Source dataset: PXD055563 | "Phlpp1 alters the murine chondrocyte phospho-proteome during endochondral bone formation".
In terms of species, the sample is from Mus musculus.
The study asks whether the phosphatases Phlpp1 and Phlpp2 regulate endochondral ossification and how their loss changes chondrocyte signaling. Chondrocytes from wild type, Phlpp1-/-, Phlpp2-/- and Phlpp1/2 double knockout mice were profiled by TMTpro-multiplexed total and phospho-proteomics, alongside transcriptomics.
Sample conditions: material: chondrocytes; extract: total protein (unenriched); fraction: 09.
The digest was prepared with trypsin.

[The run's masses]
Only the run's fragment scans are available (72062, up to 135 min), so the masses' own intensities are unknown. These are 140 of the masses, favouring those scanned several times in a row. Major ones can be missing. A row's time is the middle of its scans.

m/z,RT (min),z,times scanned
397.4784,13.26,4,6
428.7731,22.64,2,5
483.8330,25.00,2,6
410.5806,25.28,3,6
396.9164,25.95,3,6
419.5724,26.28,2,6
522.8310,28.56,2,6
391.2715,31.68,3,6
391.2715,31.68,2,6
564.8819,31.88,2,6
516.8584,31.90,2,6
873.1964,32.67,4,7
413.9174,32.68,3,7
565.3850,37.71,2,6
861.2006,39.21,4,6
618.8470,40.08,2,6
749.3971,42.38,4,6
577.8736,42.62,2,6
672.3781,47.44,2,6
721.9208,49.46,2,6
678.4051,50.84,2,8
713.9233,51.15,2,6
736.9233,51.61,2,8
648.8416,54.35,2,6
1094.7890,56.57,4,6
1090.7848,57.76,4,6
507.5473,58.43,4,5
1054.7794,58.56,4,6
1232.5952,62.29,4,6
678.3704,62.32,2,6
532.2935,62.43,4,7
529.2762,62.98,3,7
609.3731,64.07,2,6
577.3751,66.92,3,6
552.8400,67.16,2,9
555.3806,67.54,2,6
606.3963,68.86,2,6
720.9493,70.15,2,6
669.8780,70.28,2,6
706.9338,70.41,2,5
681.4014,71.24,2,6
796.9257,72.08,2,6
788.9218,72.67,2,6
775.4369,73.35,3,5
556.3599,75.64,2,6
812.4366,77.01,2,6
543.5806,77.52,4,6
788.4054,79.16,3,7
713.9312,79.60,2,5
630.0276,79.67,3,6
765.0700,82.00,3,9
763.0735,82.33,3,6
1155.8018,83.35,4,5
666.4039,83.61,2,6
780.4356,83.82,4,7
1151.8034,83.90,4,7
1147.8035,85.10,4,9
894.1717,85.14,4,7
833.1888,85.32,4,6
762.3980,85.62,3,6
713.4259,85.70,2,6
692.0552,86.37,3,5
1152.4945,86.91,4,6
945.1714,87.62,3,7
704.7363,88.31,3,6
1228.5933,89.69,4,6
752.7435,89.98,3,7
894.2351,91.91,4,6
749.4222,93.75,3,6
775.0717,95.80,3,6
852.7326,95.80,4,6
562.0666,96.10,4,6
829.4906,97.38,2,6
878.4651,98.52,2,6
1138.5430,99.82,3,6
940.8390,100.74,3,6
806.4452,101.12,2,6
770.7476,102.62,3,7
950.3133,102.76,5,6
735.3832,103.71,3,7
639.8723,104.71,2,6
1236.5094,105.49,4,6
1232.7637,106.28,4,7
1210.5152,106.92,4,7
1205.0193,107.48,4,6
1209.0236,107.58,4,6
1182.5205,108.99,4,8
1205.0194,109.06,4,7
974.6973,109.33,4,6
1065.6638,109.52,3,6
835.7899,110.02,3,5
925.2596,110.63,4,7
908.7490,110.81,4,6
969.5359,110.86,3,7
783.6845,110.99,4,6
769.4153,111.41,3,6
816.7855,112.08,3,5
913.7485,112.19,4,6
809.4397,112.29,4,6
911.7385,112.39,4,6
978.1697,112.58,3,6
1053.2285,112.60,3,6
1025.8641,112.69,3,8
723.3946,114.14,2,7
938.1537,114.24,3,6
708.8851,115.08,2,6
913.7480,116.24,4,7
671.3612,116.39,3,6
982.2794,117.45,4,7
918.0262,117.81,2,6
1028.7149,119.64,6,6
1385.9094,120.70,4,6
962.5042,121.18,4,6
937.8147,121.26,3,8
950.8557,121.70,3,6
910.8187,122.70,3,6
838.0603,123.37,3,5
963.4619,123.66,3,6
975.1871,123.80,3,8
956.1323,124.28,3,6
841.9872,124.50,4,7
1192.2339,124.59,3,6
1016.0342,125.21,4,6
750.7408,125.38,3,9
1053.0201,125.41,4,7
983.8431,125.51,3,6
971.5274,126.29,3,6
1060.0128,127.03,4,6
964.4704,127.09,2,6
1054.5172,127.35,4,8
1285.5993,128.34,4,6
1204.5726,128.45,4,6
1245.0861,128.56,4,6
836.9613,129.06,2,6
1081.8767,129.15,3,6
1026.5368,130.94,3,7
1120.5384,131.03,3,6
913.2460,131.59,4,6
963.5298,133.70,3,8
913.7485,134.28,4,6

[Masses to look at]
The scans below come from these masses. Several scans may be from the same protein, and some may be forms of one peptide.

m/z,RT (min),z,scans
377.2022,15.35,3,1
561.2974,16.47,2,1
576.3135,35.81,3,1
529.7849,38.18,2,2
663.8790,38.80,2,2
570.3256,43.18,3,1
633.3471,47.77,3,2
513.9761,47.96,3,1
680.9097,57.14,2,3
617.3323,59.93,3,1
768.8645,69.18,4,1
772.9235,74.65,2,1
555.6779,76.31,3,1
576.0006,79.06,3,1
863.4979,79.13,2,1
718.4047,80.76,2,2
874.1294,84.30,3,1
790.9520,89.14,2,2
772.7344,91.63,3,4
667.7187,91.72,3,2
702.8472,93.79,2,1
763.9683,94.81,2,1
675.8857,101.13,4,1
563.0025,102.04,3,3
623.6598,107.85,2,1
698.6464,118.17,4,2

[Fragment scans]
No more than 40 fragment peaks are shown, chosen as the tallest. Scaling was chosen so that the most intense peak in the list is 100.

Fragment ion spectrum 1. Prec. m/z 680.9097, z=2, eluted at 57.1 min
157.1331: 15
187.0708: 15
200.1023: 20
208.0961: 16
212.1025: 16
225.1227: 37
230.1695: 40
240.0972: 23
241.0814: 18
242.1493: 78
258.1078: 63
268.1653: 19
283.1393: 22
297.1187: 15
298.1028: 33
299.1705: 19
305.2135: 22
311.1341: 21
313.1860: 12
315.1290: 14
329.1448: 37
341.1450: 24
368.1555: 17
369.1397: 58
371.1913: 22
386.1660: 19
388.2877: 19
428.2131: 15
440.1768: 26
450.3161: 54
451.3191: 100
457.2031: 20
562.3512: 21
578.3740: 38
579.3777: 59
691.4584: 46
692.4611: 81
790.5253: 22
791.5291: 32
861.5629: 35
Best candidate: IQEGAAVLQK[TMTpro]
Match probability: 99%
Source protein: ADP-ribosylation factor 4 (Arf4, P61750)
Matched peaks: 200.10 = internal GAA, 225.12 = b2-NH3, 240.10 = internal EGA-H2O, 242.15 = b2, 258.11 = internal EGA, 297.12 = internal QEG-H2O, 299.17 = internal GAAV, 305.21 = intact tag, 315.13 = internal QEG, 329.14 = internal EGAA, 371.19 = b3, 386.17 = internal QEGA, 428.21 = b4, 451.32 = y1, 562.35 = y2-NH3, 579.38 = y2, 692.46 = y3, 791.53 = y4

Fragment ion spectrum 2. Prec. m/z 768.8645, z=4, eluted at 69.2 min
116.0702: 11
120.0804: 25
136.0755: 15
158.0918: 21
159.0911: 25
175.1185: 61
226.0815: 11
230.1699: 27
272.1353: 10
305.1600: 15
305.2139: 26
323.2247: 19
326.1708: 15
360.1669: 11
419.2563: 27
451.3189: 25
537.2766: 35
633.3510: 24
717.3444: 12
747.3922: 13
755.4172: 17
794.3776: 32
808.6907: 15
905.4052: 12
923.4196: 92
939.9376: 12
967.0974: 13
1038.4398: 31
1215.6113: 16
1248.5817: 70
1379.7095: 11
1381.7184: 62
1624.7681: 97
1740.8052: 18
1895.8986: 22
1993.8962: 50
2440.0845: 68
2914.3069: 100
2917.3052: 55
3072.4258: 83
Best candidate: [TMTpro]-NVDNEWDRDYGRPLDEQESQFR
Match probability: 99%
Source protein: YLP motif-containing protein 1 (Ylpm1, D3YWX2)
Matched peaks: 120.08 = immonium F, 136.08 = immonium Y, 158.09 = y1-NH3, 159.09 = immonium W, 175.12 = y1, 272.14 = internal DR, 305.16 = y2-NH3, 305.21 = intact tag, 326.17 = internal PLD, 419.26 = b1, 537.28 = y4, 633.35 = b3, 717.34 = b15^3, 747.39 = b4, 794.38 = y6, 905.41 = y7-H2O, 923.42 = y7, 939.94 = y15-NH3^2, 1038.44 = y8, 1248.58 = y10, 1624.77 = y13, 1895.90 = y15, 1993.90 = y16-NH3, 2440.08 = y19, 3072.43 = parent

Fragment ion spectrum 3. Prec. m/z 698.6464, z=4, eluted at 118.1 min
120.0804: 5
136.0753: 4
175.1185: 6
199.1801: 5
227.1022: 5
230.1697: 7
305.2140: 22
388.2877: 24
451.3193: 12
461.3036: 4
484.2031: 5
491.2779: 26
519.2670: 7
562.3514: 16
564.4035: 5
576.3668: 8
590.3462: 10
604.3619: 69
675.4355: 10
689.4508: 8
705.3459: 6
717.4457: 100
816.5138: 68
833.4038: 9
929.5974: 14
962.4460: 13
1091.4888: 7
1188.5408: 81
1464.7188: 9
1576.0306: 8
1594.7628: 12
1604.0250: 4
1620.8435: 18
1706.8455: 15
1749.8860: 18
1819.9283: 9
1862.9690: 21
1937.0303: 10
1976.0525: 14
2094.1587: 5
Best candidate: [TMTpro]-GELLVIIEK[TMTpro]PEEQWWSAR
Match probability: 99%
Source protein: Crk-like protein (Crkl, P47941)
Matched peaks: 175.12 = y1, 227.10 = internal PE, 305.21 = intact tag, 484.20 = internal PEEQ, 491.28 = b2, 519.27 = y4, 562.35 = internal EK[TMTpro], 576.37 = a3, 604.36 = b3, 675.44 = internal IEK[TMTpro], 689.45 = a4, 705.35 = y5, 717.45 = b4, 816.51 = b5, 833.40 = y6, 929.60 = b6, 962.45 = y7, 1091.49 = y8, 1188.54 = y9, 1576.03 = a9, 1604.03 = b9, 1620.84 = y10, 1749.89 = y11, 1862.97 = y12, 1976.05 = y13

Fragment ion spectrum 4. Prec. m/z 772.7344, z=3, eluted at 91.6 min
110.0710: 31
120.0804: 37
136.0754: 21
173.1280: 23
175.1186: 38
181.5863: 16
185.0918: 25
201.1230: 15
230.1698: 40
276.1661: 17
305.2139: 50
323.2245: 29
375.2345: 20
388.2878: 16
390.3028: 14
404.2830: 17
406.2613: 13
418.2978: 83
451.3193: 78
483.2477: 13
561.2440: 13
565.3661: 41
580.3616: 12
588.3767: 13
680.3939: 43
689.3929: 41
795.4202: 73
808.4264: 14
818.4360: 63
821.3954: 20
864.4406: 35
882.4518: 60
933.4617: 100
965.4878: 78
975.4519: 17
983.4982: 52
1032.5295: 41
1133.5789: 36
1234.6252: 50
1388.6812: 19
Best candidate: [TMTpro]-LFDDSTVTTVDESQVVTR
Match probability: 99%
Source protein: Ubiquitin carboxyl-terminal hydrolase 19 (Usp19, Q3UJD6)
Matched peaks: 120.08 = immonium F, 173.13 = internal TV-CO, 175.12 = y1, 201.12 = internal TV, 276.17 = y2, 305.21 = intact tag, 375.23 = y3, 390.30 = a1, 418.30 = b1, 565.37 = b2, 680.39 = b3, 689.39 = y6, 795.42 = b4, 818.44 = y7, 864.44 = b5-H2O, 882.45 = b5, 933.46 = y8, 965.49 = b6-H2O, 983.50 = b6, 1032.53 = y9, 1133.58 = y10, 1234.63 = y11

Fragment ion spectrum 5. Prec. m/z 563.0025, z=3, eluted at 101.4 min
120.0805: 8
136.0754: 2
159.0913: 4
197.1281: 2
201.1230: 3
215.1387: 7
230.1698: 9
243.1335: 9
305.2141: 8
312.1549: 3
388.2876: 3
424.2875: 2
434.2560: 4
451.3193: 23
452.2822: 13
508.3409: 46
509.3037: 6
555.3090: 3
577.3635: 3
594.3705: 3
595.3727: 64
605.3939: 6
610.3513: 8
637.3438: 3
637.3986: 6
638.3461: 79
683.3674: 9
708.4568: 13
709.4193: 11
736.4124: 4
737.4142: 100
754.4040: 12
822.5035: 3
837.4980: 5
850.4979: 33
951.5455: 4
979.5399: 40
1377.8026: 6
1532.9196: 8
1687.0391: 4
Best candidate: [TMTpro]-FGEVLEISGK[TMTpro]
Match probability: 99%
Source protein: Phosducin-like protein 3 (Pdcl3, Q8BVF2)
Matched peaks: 120.08 = immonium F, 201.12 = internal IS, 215.14 = internal LE-CO, 243.13 = internal LE, 305.21 = intact tag, 424.29 = a1, 451.32 = y1, 452.28 = b1, 508.34 = y2, 509.30 = b2, 577.36 = y3-H2O, 595.37 = y3, 610.35 = a3, 638.35 = b3, 708.46 = y4, 709.42 = a4, 737.41 = b4, 822.50 = a5, 837.50 = y5, 850.50 = b5, 951.55 = a6, 979.54 = b6

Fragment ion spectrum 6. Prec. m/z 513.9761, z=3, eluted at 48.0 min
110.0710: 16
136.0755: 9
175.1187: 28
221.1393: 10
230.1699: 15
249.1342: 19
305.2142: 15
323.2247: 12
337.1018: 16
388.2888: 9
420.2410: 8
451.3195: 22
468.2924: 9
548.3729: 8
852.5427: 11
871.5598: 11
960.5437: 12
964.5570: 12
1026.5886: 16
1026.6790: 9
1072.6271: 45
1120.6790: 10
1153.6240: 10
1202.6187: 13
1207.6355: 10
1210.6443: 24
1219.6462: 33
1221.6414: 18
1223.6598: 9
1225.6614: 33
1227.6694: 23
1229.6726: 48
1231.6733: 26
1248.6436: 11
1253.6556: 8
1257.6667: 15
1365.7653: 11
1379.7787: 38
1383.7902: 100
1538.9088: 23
Best candidate: [TMTpro]-DK[TMTpro]YGPPVR
Match probability: 98%
Source protein: Serine/arginine-rich splicing factor 6 (Srsf6, Q3TWW8)
Matched peaks: 136.08 = immonium Y, 175.12 = y1, 305.21 = intact tag, 420.24 = b1, 468.29 = y4, 852.54 = b2, 1072.63 = b4, 1120.68 = y7

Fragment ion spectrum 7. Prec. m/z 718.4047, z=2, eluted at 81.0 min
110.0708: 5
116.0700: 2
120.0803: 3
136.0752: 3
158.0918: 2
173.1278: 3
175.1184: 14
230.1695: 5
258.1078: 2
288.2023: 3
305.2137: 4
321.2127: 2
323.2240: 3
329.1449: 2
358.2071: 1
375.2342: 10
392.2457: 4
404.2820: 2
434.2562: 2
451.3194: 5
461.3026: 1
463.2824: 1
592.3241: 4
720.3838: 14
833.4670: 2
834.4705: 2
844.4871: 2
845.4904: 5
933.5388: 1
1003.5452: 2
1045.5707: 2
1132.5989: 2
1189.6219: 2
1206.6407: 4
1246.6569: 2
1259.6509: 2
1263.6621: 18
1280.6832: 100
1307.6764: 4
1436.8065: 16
Best candidate: [TMTpro]-SAEQIVESIR
Match probability: 99%
Source protein: Protein SCO2 homolog, mitochondrial (Sco2, Q8VCL2)
Matched peaks: 158.09 = y1-NH3, 175.12 = y1, 288.20 = y2, 305.21 = intact tag, 329.14 = internal AEQ, 358.21 = y3-NH3, 375.23 = y3, 392.25 = b1, 463.28 = b2, 592.32 = b3, 720.38 = b4, 833.47 = b5, 844.49 = y7

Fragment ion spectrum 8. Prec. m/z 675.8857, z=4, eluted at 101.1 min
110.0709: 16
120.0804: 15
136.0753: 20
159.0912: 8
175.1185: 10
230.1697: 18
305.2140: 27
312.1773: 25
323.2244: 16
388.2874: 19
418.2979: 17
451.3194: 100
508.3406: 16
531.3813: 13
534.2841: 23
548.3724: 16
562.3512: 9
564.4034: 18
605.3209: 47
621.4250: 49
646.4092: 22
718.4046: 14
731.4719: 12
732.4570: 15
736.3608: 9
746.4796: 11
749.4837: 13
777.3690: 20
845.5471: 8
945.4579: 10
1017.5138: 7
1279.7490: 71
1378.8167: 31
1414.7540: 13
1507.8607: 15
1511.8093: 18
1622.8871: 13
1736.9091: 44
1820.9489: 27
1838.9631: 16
Best candidate: [TMTpro]-NDALEK[TMTpro]VEDDTLQGLK[TMTpro]
Match probability: 99%
Source protein: Very long-chain specific acyl-CoA dehydrogenase, mitochondrial (Acadvl, P50544)
Matched peaks: 305.21 = intact tag, 451.32 = y1, 534.28 = b2, 562.35 = internal EK[TMTpro], 564.40 = y2, 605.32 = b3, 621.43 = y3, 718.40 = b4, 731.47 = y4-H2O, 732.46 = y4-NH3, 749.48 = y4, 845.55 = y5-NH3, 1279.75 = b6, 1378.82 = b7, 1507.86 = b8, 1622.89 = b9, 1820.95 = b11-H2O, 1838.96 = b11

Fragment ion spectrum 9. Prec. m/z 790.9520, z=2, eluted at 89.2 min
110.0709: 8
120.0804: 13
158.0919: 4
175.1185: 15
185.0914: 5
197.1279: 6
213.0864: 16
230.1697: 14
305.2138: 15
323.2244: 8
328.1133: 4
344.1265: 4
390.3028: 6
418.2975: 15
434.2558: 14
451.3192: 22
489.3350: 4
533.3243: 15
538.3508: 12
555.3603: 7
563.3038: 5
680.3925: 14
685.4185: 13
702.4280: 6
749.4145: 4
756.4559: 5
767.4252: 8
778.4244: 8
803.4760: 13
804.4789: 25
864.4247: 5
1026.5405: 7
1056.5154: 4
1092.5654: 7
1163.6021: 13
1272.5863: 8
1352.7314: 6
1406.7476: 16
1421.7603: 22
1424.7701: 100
Best candidate: [TMTpro]-LASSDTFPVIAR
Match probability: 99%
Source protein: Cyclin-dependent kinase inhibitor 1C (Cdkn1c, P49919)
Matched peaks: 120.08 = immonium F, 158.09 = y1-NH3, 175.12 = y1, 305.21 = intact tag, 390.30 = a1, 418.30 = b1, 489.34 = b2, 555.36 = y5, 702.43 = y6, 778.42 = b5, 803.48 = y7, 1026.54 = b7, 1092.57 = y10, 1163.60 = y11

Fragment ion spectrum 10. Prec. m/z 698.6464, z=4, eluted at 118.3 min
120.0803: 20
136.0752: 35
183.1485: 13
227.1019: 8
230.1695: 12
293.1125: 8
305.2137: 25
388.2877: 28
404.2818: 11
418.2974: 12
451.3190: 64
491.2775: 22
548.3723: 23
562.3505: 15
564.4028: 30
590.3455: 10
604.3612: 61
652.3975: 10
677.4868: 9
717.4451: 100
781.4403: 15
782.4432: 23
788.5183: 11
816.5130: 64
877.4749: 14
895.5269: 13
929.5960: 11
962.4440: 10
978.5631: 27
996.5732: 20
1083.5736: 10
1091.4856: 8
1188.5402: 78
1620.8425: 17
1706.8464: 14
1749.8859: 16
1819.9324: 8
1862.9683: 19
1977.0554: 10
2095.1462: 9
Same precursor as scan 3 and at about the same time. The peaks in common include scan 3's b5, b6, y7, y8, y9, y10, y11 and y12.
Best candidate: [TMTpro]-GELLVIIEK[TMTpro]PEEQWWSAR
Match probability: 99%
Source protein: Crk-like protein (Crkl, P47941)
Matched peaks: 227.10 = internal PE, 305.21 = intact tag, 491.28 = b2, 562.35 = internal EK[TMTpro], 604.36 = b3, 717.45 = b4, 788.52 = a5, 816.51 = b5, 929.60 = b6, 962.44 = y7, 1091.49 = y8, 1188.54 = y9, 1620.84 = y10, 1749.89 = y11, 1862.97 = y12

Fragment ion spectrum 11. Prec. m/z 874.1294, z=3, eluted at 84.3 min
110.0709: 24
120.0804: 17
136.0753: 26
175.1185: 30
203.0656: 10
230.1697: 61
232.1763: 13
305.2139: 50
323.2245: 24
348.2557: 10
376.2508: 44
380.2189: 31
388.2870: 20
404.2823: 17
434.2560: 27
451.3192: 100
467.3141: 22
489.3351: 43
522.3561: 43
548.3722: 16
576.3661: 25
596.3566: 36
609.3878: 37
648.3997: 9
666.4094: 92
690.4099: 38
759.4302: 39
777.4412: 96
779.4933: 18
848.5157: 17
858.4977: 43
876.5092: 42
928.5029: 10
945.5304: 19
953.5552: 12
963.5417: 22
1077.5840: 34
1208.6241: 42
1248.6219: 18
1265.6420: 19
Best candidate: [TMTpro]-ALSNSVSNMGLSDSSSLGSAK[TMTpro]
Match probability: 99%
Source protein: Forkhead box protein O3 (Foxo3, Q9WVH4)
Matched peaks: 203.07 = internal SD, 305.21 = intact tag, 348.26 = a1, 376.25 = b1, 451.32 = y1, 489.34 = b2, 522.36 = y2, 548.37 = a3, 576.37 = b3, 609.39 = y3, 648.40 = y4-H2O, 666.41 = y4, 690.41 = b4, 759.43 = b5-H2O, 777.44 = b5, 779.49 = y5, 848.52 = y6-H2O, 858.50 = b6-H2O, 876.51 = b6, 945.53 = b7-H2O, 953.56 = y7, 963.54 = b7, 1077.58 = b8, 1208.62 = b9, 1248.62 = b10-NH3, 1265.64 = b10

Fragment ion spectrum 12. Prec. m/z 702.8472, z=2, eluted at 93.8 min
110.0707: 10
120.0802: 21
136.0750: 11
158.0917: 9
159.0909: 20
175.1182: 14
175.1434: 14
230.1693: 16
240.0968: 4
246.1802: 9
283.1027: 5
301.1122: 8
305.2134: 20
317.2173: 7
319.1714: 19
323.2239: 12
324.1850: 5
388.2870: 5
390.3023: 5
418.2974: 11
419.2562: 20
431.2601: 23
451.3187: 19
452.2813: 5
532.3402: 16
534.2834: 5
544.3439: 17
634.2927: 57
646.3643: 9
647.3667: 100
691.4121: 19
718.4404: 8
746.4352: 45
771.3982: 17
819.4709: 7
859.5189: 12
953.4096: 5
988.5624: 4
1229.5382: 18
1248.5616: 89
Best candidate: [TMTpro]-FGFDWESGR
Match probability: 99%
Source protein: Ubiquitin carboxyl-terminal hydrolase 24 (Usp24, B1AY13)
Matched peaks: 120.08 = immonium F, 158.09 = y1-NH3, 159.09 = immonium W, 175.12 = y1, 305.21 = intact tag, 319.17 = y3, 452.28 = b1, 634.29 = y5, 771.40 = b4, 953.41 = y8

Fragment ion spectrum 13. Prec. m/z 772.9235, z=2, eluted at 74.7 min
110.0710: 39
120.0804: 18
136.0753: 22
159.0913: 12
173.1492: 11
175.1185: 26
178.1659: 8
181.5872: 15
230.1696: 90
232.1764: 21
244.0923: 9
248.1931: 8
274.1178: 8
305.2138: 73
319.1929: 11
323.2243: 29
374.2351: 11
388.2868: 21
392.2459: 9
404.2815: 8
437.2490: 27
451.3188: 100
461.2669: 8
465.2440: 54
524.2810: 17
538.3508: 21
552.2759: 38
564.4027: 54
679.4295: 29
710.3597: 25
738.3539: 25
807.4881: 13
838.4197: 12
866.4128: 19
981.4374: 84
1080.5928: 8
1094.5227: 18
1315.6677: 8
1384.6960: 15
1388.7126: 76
Best candidate: [TMTpro]-C[Carbamidomethyl]SWQDLK[TMTpro]
Match probability: 99%
Source protein: Serine/arginine-rich splicing factor 6 (Srsf6, Q3TWW8) (or a close relative)
Matched peaks: 159.09 = immonium W, 244.09 = internal QD, 274.12 = internal SW, 305.21 = intact tag, 437.25 = a1, 451.32 = y1, 465.24 = b1, 524.28 = a2, 552.28 = b2, 564.40 = y2, 679.43 = y3, 710.36 = a3, 738.35 = b3, 807.49 = y4, 838.42 = a4, 866.41 = b4, 981.44 = b5, 1080.59 = y6, 1094.52 = b6

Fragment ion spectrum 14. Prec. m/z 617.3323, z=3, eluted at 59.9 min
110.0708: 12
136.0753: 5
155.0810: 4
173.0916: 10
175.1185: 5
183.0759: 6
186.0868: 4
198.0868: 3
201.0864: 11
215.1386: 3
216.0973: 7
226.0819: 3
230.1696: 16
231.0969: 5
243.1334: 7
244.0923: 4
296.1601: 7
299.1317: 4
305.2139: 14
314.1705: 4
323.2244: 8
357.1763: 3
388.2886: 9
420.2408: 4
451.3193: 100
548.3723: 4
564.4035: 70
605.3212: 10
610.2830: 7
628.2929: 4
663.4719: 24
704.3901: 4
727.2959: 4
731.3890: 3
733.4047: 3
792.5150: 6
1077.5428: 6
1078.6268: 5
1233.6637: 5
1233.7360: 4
Best candidate: EALENANTNTEVLK[TMTpro]
Match probability: 99%
Source protein: Charged multivesicular body protein 4b (Chmp4b, Q9D8B3)
Matched peaks: 173.09 = a2, 183.08 = b2-H2O, 186.09 = internal NA, 198.09 = internal NT-H2O, 201.09 = b2, 215.14 = internal LE-CO, 216.10 = internal NT, 226.08 = internal EN-H2O, 231.10 = internal TE, 243.13 = internal LE, 244.09 = internal EN, 296.16 = b3-H2O, 305.21 = intact tag, 314.17 = b3, 357.18 = internal LEN, 451.32 = y1, 564.40 = y2, 610.28 = b6-H2O, 628.29 = b6, 663.47 = y3, 704.39 = y10^2, 792.52 = y4

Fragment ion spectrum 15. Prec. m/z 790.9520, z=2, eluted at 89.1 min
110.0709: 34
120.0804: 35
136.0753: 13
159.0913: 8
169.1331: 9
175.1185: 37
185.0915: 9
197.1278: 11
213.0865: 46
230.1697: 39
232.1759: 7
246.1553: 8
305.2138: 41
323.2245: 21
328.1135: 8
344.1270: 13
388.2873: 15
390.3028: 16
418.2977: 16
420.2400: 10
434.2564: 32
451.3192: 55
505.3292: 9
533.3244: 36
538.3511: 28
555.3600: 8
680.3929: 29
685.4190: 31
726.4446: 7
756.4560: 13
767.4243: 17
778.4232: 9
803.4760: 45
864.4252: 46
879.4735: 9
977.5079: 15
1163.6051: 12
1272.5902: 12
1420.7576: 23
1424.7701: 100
The same precursor as scan 9 and at about the same time. Shared peaks include that scan's b1, b5, y1, y5, y7 and y11.
Best candidate: [TMTpro]-LASSDTFPVIAR
Match probability: 98%
Source protein: Cyclin-dependent kinase inhibitor 1C (Cdkn1c, P49919)
Matched peaks: 120.08 = immonium F, 175.12 = y1, 246.16 = y2, 305.21 = intact tag, 390.30 = a1, 418.30 = b1, 555.36 = y5, 778.42 = b5, 803.48 = y7, 879.47 = b6, 1163.61 = y11

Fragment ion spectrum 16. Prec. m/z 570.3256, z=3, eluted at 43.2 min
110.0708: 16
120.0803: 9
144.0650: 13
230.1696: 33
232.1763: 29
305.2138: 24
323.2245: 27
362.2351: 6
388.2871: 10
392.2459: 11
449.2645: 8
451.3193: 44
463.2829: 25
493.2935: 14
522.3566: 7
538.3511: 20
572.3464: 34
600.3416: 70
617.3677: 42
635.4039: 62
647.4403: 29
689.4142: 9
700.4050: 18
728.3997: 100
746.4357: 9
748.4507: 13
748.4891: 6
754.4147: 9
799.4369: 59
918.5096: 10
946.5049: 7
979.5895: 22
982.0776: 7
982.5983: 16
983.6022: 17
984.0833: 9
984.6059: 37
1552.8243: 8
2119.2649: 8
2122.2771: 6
Best candidate: [TMTpro]-GTHQAFQPSK[TMTpro]
Match probability: 99%
Source protein: Ubiquitin carboxyl-terminal hydrolase 19 (Usp19, Q3UJD6)
Matched peaks: 110.07 = immonium H, 120.08 = immonium F, 305.21 = intact tag, 362.24 = b1, 451.32 = y1, 463.28 = b2, 538.35 = y2, 572.35 = a3, 600.34 = b3, 635.40 = y3, 700.41 = a4, 728.40 = b4, 746.44 = y4-NH3, 799.44 = b5, 918.51 = a6, 946.50 = b6

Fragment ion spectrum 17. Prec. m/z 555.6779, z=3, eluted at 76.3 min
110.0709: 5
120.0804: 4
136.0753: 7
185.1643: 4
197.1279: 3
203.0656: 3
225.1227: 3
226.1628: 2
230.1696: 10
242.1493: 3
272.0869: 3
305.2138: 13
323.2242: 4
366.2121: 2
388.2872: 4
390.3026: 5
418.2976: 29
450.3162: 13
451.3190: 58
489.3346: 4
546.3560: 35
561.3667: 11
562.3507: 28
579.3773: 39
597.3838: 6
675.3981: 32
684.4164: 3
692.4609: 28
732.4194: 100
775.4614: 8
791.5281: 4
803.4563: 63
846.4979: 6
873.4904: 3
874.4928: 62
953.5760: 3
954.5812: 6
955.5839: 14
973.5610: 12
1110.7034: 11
Compared with scan 1, the neutral mass is about 304.21 Da heavier. Shared peaks include that scan's y1, y2, y3 and y4. Shifted by that mass: scan 1's b2 to 546.36, b3 to 675.40, b4 to 732.42.
Best candidate: [TMTpro]-IQEGAAVLQK[TMTpro]
Match probability: 99%
Source protein: ADP-ribosylation factor 4 (Arf4, P61750)
Matched peaks: 226.16 = y1^2, 242.15 = internal LQ, 305.21 = intact tag, 390.30 = a1, 418.30 = b1, 451.32 = y1, 546.36 = b2, 561.37 = y2-H2O, 562.35 = y2-NH3, 579.38 = y2, 675.40 = b3, 692.46 = y3, 732.42 = b4, 775.46 = a5, 791.53 = y4, 803.46 = b5, 846.50 = a6, 874.49 = b6, 973.56 = b7

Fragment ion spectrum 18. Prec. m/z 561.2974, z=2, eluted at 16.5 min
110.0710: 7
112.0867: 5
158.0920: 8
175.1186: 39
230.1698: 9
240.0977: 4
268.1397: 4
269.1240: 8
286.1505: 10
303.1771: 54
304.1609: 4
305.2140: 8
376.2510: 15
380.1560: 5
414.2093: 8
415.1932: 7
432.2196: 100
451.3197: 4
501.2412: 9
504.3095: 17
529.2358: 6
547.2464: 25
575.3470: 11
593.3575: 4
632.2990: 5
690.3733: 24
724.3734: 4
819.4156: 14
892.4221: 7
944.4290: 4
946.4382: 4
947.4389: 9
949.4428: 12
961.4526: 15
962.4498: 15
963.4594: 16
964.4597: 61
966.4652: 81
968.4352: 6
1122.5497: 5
Best candidate: [TMTpro]-AQAN[Deamidated]EQR
Match probability: 99%
Source protein: Huntingtin-interacting protein 1 (Hip1, Q8VD75)
Matched peaks: 112.09 = immonium R-NH3, 158.09 = y1-NH3, 175.12 = y1, 286.15 = y2-NH3, 303.18 = y2, 305.21 = intact tag, 376.25 = b1, 414.21 = y3-H2O, 415.19 = y3-NH3, 432.22 = y3, 504.31 = b2, 529.24 = y4-H2O, 547.25 = y4, 575.35 = b3, 690.37 = b4, 819.42 = b5

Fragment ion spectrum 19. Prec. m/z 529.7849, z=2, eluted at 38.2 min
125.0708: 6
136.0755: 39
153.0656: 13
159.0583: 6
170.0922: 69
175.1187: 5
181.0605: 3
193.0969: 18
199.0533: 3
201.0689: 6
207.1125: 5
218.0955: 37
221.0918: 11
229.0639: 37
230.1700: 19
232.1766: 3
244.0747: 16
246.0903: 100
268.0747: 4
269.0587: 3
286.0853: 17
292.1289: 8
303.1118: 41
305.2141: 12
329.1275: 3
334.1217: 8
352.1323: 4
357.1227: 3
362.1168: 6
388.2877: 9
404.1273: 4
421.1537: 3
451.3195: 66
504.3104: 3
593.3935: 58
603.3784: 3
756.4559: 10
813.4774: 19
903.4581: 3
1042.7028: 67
Best candidate: NMGYAAK[TMTpro]
Match probability: 90%
Source protein: Charged multivesicular body protein 4b (Chmp4b, Q9D8B3)
Matched peaks: 136.08 = immonium Y, 193.10 = internal GY-CO, 218.10 = a2, 221.09 = internal GY, 229.06 = b2-NH3, 246.09 = b2, 286.09 = b3-NH3, 292.13 = internal GYA, 303.11 = b3, 305.21 = intact tag, 352.13 = internal MGY, 451.32 = y1, 593.39 = y3, 756.46 = y4, 813.48 = y5

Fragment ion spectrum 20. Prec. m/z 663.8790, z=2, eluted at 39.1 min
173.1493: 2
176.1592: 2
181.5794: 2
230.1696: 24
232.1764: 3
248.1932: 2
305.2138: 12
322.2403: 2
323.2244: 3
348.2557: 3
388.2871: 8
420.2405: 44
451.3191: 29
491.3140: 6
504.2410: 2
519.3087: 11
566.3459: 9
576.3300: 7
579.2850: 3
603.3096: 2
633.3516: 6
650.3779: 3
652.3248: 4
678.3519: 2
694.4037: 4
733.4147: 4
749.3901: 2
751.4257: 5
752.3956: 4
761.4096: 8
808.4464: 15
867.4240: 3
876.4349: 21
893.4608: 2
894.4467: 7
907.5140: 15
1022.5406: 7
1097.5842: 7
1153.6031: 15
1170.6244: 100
Best candidate: [TMTpro]-DVGGQDK[TMTpro]
Match probability: 99%
Source protein: ADP-ribosylation factor 4 (Arf4, P61750) (or a close relative)
Matched peaks: 305.21 = intact tag, 420.24 = b1, 451.32 = y1, 491.31 = a2, 519.31 = b2, 566.35 = y2, 576.33 = b3, 633.35 = b4, 694.40 = y3, 733.41 = y4-H2O, 751.43 = y4, 761.41 = b5, 808.45 = y5, 876.43 = b6, 907.51 = y6

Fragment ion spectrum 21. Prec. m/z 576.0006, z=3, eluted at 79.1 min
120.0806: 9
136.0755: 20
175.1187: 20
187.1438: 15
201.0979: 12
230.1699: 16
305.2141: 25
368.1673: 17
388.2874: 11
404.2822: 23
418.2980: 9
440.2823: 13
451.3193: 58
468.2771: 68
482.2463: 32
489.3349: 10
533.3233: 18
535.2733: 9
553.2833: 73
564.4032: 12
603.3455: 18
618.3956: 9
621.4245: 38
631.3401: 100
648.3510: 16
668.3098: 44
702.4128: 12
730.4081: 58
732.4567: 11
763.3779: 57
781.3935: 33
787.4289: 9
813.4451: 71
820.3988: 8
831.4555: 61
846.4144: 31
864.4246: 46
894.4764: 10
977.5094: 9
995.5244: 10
Relative to scan 8, the neutral mass is about 974.53 Da lighter. Shared peaks include that scan's y1, y2 and y3. Moved by the same mass: that scan's b7 to 404.28 (b1 here), b8 to 533.32 (b2 here), b9 to 648.35 (b3 here), b11 to 864.42 (b5 here).
Best candidate: [TMTpro]-VEDDTLQGLK[TMTpro]
Match probability: 99%
Source protein: Very long-chain specific acyl-CoA dehydrogenase, mitochondrial (Acadvl, P50544)
Matched peaks: 305.21 = intact tag, 404.28 = b1, 451.32 = y1, 533.32 = b2, 564.40 = y2, 621.42 = y3, 648.35 = b3, 732.46 = y4-NH3, 763.38 = b4, 846.41 = b5-H2O, 864.42 = b5, 977.51 = b6

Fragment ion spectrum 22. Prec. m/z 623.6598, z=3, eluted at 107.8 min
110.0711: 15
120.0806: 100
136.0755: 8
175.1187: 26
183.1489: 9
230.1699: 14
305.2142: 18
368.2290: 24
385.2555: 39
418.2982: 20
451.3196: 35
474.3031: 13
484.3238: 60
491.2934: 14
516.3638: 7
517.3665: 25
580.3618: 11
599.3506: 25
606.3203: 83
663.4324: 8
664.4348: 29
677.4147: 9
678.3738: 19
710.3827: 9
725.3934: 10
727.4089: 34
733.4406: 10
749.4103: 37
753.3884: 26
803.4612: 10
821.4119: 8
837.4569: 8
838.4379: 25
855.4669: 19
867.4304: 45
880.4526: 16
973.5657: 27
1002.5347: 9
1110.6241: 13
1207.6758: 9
Best candidate: [TMTpro]-WDFNFQQDVPLR
Match probability: 99%
Source protein: Cyclin-dependent kinase inhibitor 1C (Cdkn1c, P49919)
Matched peaks: 120.08 = immonium F, 175.12 = y1, 305.21 = intact tag, 368.23 = y3-NH3, 385.26 = y3, 484.32 = y4, 491.29 = b1, 599.35 = y5, 606.32 = b2, 710.38 = y6-NH3, 725.39 = a3, 727.41 = y6, 753.39 = b3, 837.46 = y7-H2O, 838.44 = y7-NH3, 855.47 = y7, 867.43 = b4, 1002.53 = y8
Likely also present: [TMTpro]-IVFPHGITLDLVSR, 3+, precursor 624.37. Ions: 474.30 = y4, 517.37 = b2, 664.43 = b3, 803.46 = y7, 973.57 = y9, 1110.62 = y10, 1207.68 = y11

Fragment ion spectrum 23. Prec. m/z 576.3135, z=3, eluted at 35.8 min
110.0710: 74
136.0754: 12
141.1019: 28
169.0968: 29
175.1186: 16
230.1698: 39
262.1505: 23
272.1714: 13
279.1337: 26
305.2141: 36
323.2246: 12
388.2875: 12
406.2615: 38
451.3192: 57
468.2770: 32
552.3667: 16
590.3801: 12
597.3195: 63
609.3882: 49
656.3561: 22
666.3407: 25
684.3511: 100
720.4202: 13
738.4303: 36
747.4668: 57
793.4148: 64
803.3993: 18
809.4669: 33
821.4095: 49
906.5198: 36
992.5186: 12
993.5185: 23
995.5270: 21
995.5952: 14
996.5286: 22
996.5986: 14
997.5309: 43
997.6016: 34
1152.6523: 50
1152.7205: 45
Best candidate: [TMTpro]-YESHPAEGTK[TMTpro]
Match probability: 99%
Source protein: YLP motif-containing protein 1 (Ylpm1, D3YWX2)
Matched peaks: 110.07 = immonium H, 136.08 = immonium Y, 141.10 = internal PA-CO, 169.10 = internal PA, 305.21 = intact tag, 451.32 = y1, 468.28 = b1, 552.37 = y2, 597.32 = b2, 609.39 = y3, 656.36 = a3, 666.34 = b3-H2O, 684.35 = b3, 720.42 = y4-H2O, 738.43 = y4, 793.41 = a4, 803.40 = b4-H2O, 809.47 = y5, 821.41 = b4, 906.52 = y6

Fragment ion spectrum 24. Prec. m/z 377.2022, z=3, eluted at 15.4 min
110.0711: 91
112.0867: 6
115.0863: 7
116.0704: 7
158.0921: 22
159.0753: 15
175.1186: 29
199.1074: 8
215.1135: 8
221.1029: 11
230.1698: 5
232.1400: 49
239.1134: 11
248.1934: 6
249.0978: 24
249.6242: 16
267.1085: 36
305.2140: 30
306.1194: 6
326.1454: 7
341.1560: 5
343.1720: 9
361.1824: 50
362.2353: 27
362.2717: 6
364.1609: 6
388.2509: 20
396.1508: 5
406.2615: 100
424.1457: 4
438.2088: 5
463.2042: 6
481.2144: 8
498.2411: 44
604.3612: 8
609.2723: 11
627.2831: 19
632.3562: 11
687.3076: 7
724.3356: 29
Best candidate: [TMTpro]-TPEHEGR
Match probability: 99%
Source protein: Protein wntless homolog (Wls, Q6DID7)
Matched peaks: 110.07 = immonium H, 112.09 = immonium R-NH3, 158.09 = y1-NH3, 175.12 = y1, 215.11 = y2-NH3, 232.14 = y2, 239.11 = internal EH-CO, 249.10 = internal EH-H2O, 249.62 = y4^2, 267.11 = internal EH, 305.21 = intact tag, 343.17 = y3-H2O, 361.18 = y3, 364.16 = internal PEH, 396.15 = internal EHE, 406.26 = b1, 481.21 = y4-NH3, 498.24 = y4, 604.36 = a3, 609.27 = y5-H2O, 627.28 = y5, 632.36 = b3, 724.34 = y6

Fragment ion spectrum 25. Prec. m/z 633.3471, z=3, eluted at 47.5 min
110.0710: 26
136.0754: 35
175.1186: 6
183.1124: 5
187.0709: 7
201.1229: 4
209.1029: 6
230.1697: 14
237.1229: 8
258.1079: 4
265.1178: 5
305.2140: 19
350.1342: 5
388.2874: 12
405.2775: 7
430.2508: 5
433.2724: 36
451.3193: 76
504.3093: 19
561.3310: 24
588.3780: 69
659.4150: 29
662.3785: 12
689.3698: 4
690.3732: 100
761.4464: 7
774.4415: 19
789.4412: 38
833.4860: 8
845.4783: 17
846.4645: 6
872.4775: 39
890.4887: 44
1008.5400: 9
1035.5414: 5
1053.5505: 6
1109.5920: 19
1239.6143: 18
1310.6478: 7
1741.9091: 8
Best candidate: [TMTpro]-QAGEVTYADAHK[TMTpro]
Match probability: 99%
Source protein: Serine/arginine-rich splicing factor 6 (Srsf6, Q3TWW8) (or a close relative)
Matched peaks: 110.07 = immonium H, 136.08 = immonium Y, 183.11 = internal VT-H2O, 187.07 = internal GE, 201.12 = internal VT, 209.10 = internal AH, 237.12 = internal TY-CO, 258.11 = internal AGE, 265.12 = internal TY, 305.21 = intact tag, 350.13 = internal YAD, 405.28 = a1, 433.27 = b1, 451.32 = y1, 504.31 = b2, 561.33 = b3, 588.38 = y2, 659.42 = y3, 662.38 = a4, 690.37 = b4, 761.45 = a5, 774.44 = y4, 789.44 = b5, 845.48 = y5, 872.48 = b6-H2O, 890.49 = b6, 1008.54 = y6, 1035.54 = b7-H2O, 1053.55 = b7, 1109.59 = y7, 1239.61 = b9, 1310.65 = b10

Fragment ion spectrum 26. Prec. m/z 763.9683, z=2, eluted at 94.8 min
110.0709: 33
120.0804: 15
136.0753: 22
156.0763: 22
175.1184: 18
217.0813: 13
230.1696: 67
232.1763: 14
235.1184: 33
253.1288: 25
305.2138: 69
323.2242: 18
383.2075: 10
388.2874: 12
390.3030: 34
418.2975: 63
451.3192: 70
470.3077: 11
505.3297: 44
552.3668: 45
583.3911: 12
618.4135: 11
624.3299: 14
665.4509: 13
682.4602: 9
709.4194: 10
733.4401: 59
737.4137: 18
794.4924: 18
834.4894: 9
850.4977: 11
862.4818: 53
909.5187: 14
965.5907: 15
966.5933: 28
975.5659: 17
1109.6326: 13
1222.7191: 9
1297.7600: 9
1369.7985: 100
Best candidate: [TMTpro]-LSLDELTK[TMTpro]
Match probability: 99%
Source protein: Ubiquitin carboxyl-terminal hydrolase 24 (Usp24, B1AY13)
Matched peaks: 305.21 = intact tag, 390.30 = a1, 418.30 = b1, 451.32 = y1, 505.33 = b2, 552.37 = y2, 618.41 = b3, 665.45 = y3, 733.44 = b4, 794.49 = y4, 834.49 = a5, 862.48 = b5, 909.52 = y5, 975.57 = b6, 1109.63 = y7

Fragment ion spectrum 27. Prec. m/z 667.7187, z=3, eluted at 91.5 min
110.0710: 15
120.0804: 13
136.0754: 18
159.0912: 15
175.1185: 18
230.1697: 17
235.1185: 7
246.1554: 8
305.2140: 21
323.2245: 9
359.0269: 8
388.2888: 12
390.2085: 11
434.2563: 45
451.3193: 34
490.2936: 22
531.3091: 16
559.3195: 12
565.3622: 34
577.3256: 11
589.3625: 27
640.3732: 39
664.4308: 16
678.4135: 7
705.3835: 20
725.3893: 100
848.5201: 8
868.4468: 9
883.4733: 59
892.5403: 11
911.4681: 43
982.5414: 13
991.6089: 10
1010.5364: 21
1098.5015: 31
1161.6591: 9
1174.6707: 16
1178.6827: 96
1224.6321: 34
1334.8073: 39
Best candidate: [TMTpro]-EPHGWVVDLVNK[TMTpro]
Match probability: 99%
Source protein: Ubiquitin carboxyl-terminal hydrolase 24 (Usp24, B1AY13)
Matched peaks: 110.07 = immonium H, 159.09 = immonium W, 235.12 = internal PH, 305.21 = intact tag, 434.26 = b1, 451.32 = y1, 531.31 = b2, 565.36 = y2, 640.37 = a3, 664.43 = y3, 725.39 = b4, 883.47 = a5, 892.54 = y5, 911.47 = b5, 982.54 = a6, 991.61 = y6, 1010.54 = b6, 1224.63 = b8

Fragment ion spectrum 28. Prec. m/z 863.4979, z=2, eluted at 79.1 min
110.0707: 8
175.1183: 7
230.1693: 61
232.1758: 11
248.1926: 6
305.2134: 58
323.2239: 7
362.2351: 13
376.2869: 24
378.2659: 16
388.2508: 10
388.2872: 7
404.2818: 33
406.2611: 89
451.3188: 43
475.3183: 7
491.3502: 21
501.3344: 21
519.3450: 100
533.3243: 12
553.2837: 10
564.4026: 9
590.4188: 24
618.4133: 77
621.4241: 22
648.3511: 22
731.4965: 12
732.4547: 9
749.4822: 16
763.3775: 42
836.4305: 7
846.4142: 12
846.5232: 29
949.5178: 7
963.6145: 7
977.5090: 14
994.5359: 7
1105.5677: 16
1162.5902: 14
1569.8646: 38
Same neutral mass as scan 21, at another charge and at about the same time. Shared peaks include that scan's b1, b2, b3, b4, b6, y1, y2 and y3.
Best candidate: [TMTpro]-VEDDTLQGLK[TMTpro]
Match probability: 99%
Source protein: Very long-chain specific acyl-CoA dehydrogenase, mitochondrial (Acadvl, P50544)
Matched peaks: 305.21 = intact tag, 376.29 = a1, 404.28 = b1, 451.32 = y1, 533.32 = b2, 564.40 = y2, 621.42 = y3, 648.35 = b3, 732.45 = y4-NH3, 749.48 = y4, 763.38 = b4, 846.41 = b5-H2O, 949.52 = a6, 963.61 = y6, 977.51 = b6, 1105.57 = b7, 1162.59 = b8

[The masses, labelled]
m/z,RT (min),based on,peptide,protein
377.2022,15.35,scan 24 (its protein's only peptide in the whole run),[TMTpro]-TPEHEGR,Wls (rests on one peptide)
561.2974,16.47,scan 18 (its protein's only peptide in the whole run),[TMTpro]-AQAN[Deamidated]EQR,Hip1 (rests on one peptide)
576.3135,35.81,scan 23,[TMTpro]-YESHPAEGTK[TMTpro],Ylpm1
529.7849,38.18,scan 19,NMGYAAK[TMTpro],Chmp4b
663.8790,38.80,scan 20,[TMTpro]-DVGGQDK[TMTpro],Arf4 (or a close relative)
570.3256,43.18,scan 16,[TMTpro]-GTHQAFQPSK[TMTpro],Usp19
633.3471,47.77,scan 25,[TMTpro]-QAGEVTYADAHK[TMTpro],Srsf6 (or a close relative)
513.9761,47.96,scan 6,[TMTpro]-DK[TMTpro]YGPPVR,Srsf6
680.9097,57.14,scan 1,IQEGAAVLQK[TMTpro],Arf4
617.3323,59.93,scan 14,EALENANTNTEVLK[TMTpro],Chmp4b
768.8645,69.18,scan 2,[TMTpro]-NVDNEWDRDYGRPLDEQESQFR,Ylpm1
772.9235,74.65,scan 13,[TMTpro]-C[Carbamidomethyl]SWQDLK[TMTpro],Srsf6 (or a close relative)
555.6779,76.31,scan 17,[TMTpro]-IQEGAAVLQK[TMTpro],Arf4
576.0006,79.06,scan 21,[TMTpro]-VEDDTLQGLK[TMTpro],Acadvl
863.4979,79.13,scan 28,[TMTpro]-VEDDTLQGLK[TMTpro],Acadvl
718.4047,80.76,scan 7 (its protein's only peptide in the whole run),[TMTpro]-SAEQIVESIR,Sco2 (rests on one peptide)
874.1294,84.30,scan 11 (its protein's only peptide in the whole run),[TMTpro]-ALSNSVSNMGLSDSSSLGSAK[TMTpro],Foxo3 (rests on one peptide)
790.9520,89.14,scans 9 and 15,[TMTpro]-LASSDTFPVIAR,Cdkn1c
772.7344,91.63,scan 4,[TMTpro]-LFDDSTVTTVDESQVVTR,Usp19
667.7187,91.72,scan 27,[TMTpro]-EPHGWVVDLVNK[TMTpro],Usp24
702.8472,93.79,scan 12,[TMTpro]-FGFDWESGR,Usp24
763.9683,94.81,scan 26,[TMTpro]-LSLDELTK[TMTpro],Usp24
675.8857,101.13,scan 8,[TMTpro]-NDALEK[TMTpro]VEDDTLQGLK[TMTpro],Acadvl
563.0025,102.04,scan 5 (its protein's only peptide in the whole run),[TMTpro]-FGEVLEISGK[TMTpro],Pdcl3 (rests on one peptide)
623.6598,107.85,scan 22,[TMTpro]-WDFNFQQDVPLR,Cdkn1c
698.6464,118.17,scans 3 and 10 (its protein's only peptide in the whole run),[TMTpro]-GELLVIIEK[TMTpro]PEEQWWSAR,Crkl (rests on one peptide)

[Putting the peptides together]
- Scans 1, 17 and 20: 2 peptides of ADP-ribosylation factor 4 (Arf4, P61750). These scans cover residues 67-73 and 100-109 of its 180 residues. 1 of the peptides could also come from a close relative.
- Scans 2 and 23: 2 peptides of YLP motif-containing protein 1 (Ylpm1, D3YWX2). These scans cover residues 792-801 and 1298-1319 of its 2139 residues.
- Scans 4 and 16: 2 peptides of Ubiquitin carboxyl-terminal hydrolase 19 (Usp19, Q3UJD6). These scans cover residues 602-611 and 1229-1246 of its 1360 residues.
- Scans 6, 13 and 25: 3 peptides of Serine/arginine-rich splicing factor 6 (Srsf6, Q3TWW8). These scans cover residues 100-107, 121-127 and 132-143 of its 339 residues. 2 of the peptides could also come from a close relative.
- Scans 8, 21 and 28: 2 peptides of Very long-chain specific acyl-CoA dehydrogenase, mitochondrial (Acadvl, P50544). These scans cover residues 123-138 of its 656 residues.
- Scans 9, 15 and 22: 2 peptides of Cyclin-dependent kinase inhibitor 1C (Cdkn1c, P49919). These scans cover residues 17-28 and 63-74 of its 348 residues.
- Scans 12, 26 and 27: 3 peptides of Ubiquitin carboxyl-terminal hydrolase 24 (Usp24, B1AY13). These scans cover residues 273-284, 467-474 and 1885-1893 of its 2617 residues.
- Scans 14 and 19: 2 peptides of Charged multivesicular body protein 4b (Chmp4b, Q9D8B3). These scans cover residues 94-114 of its 224 residues.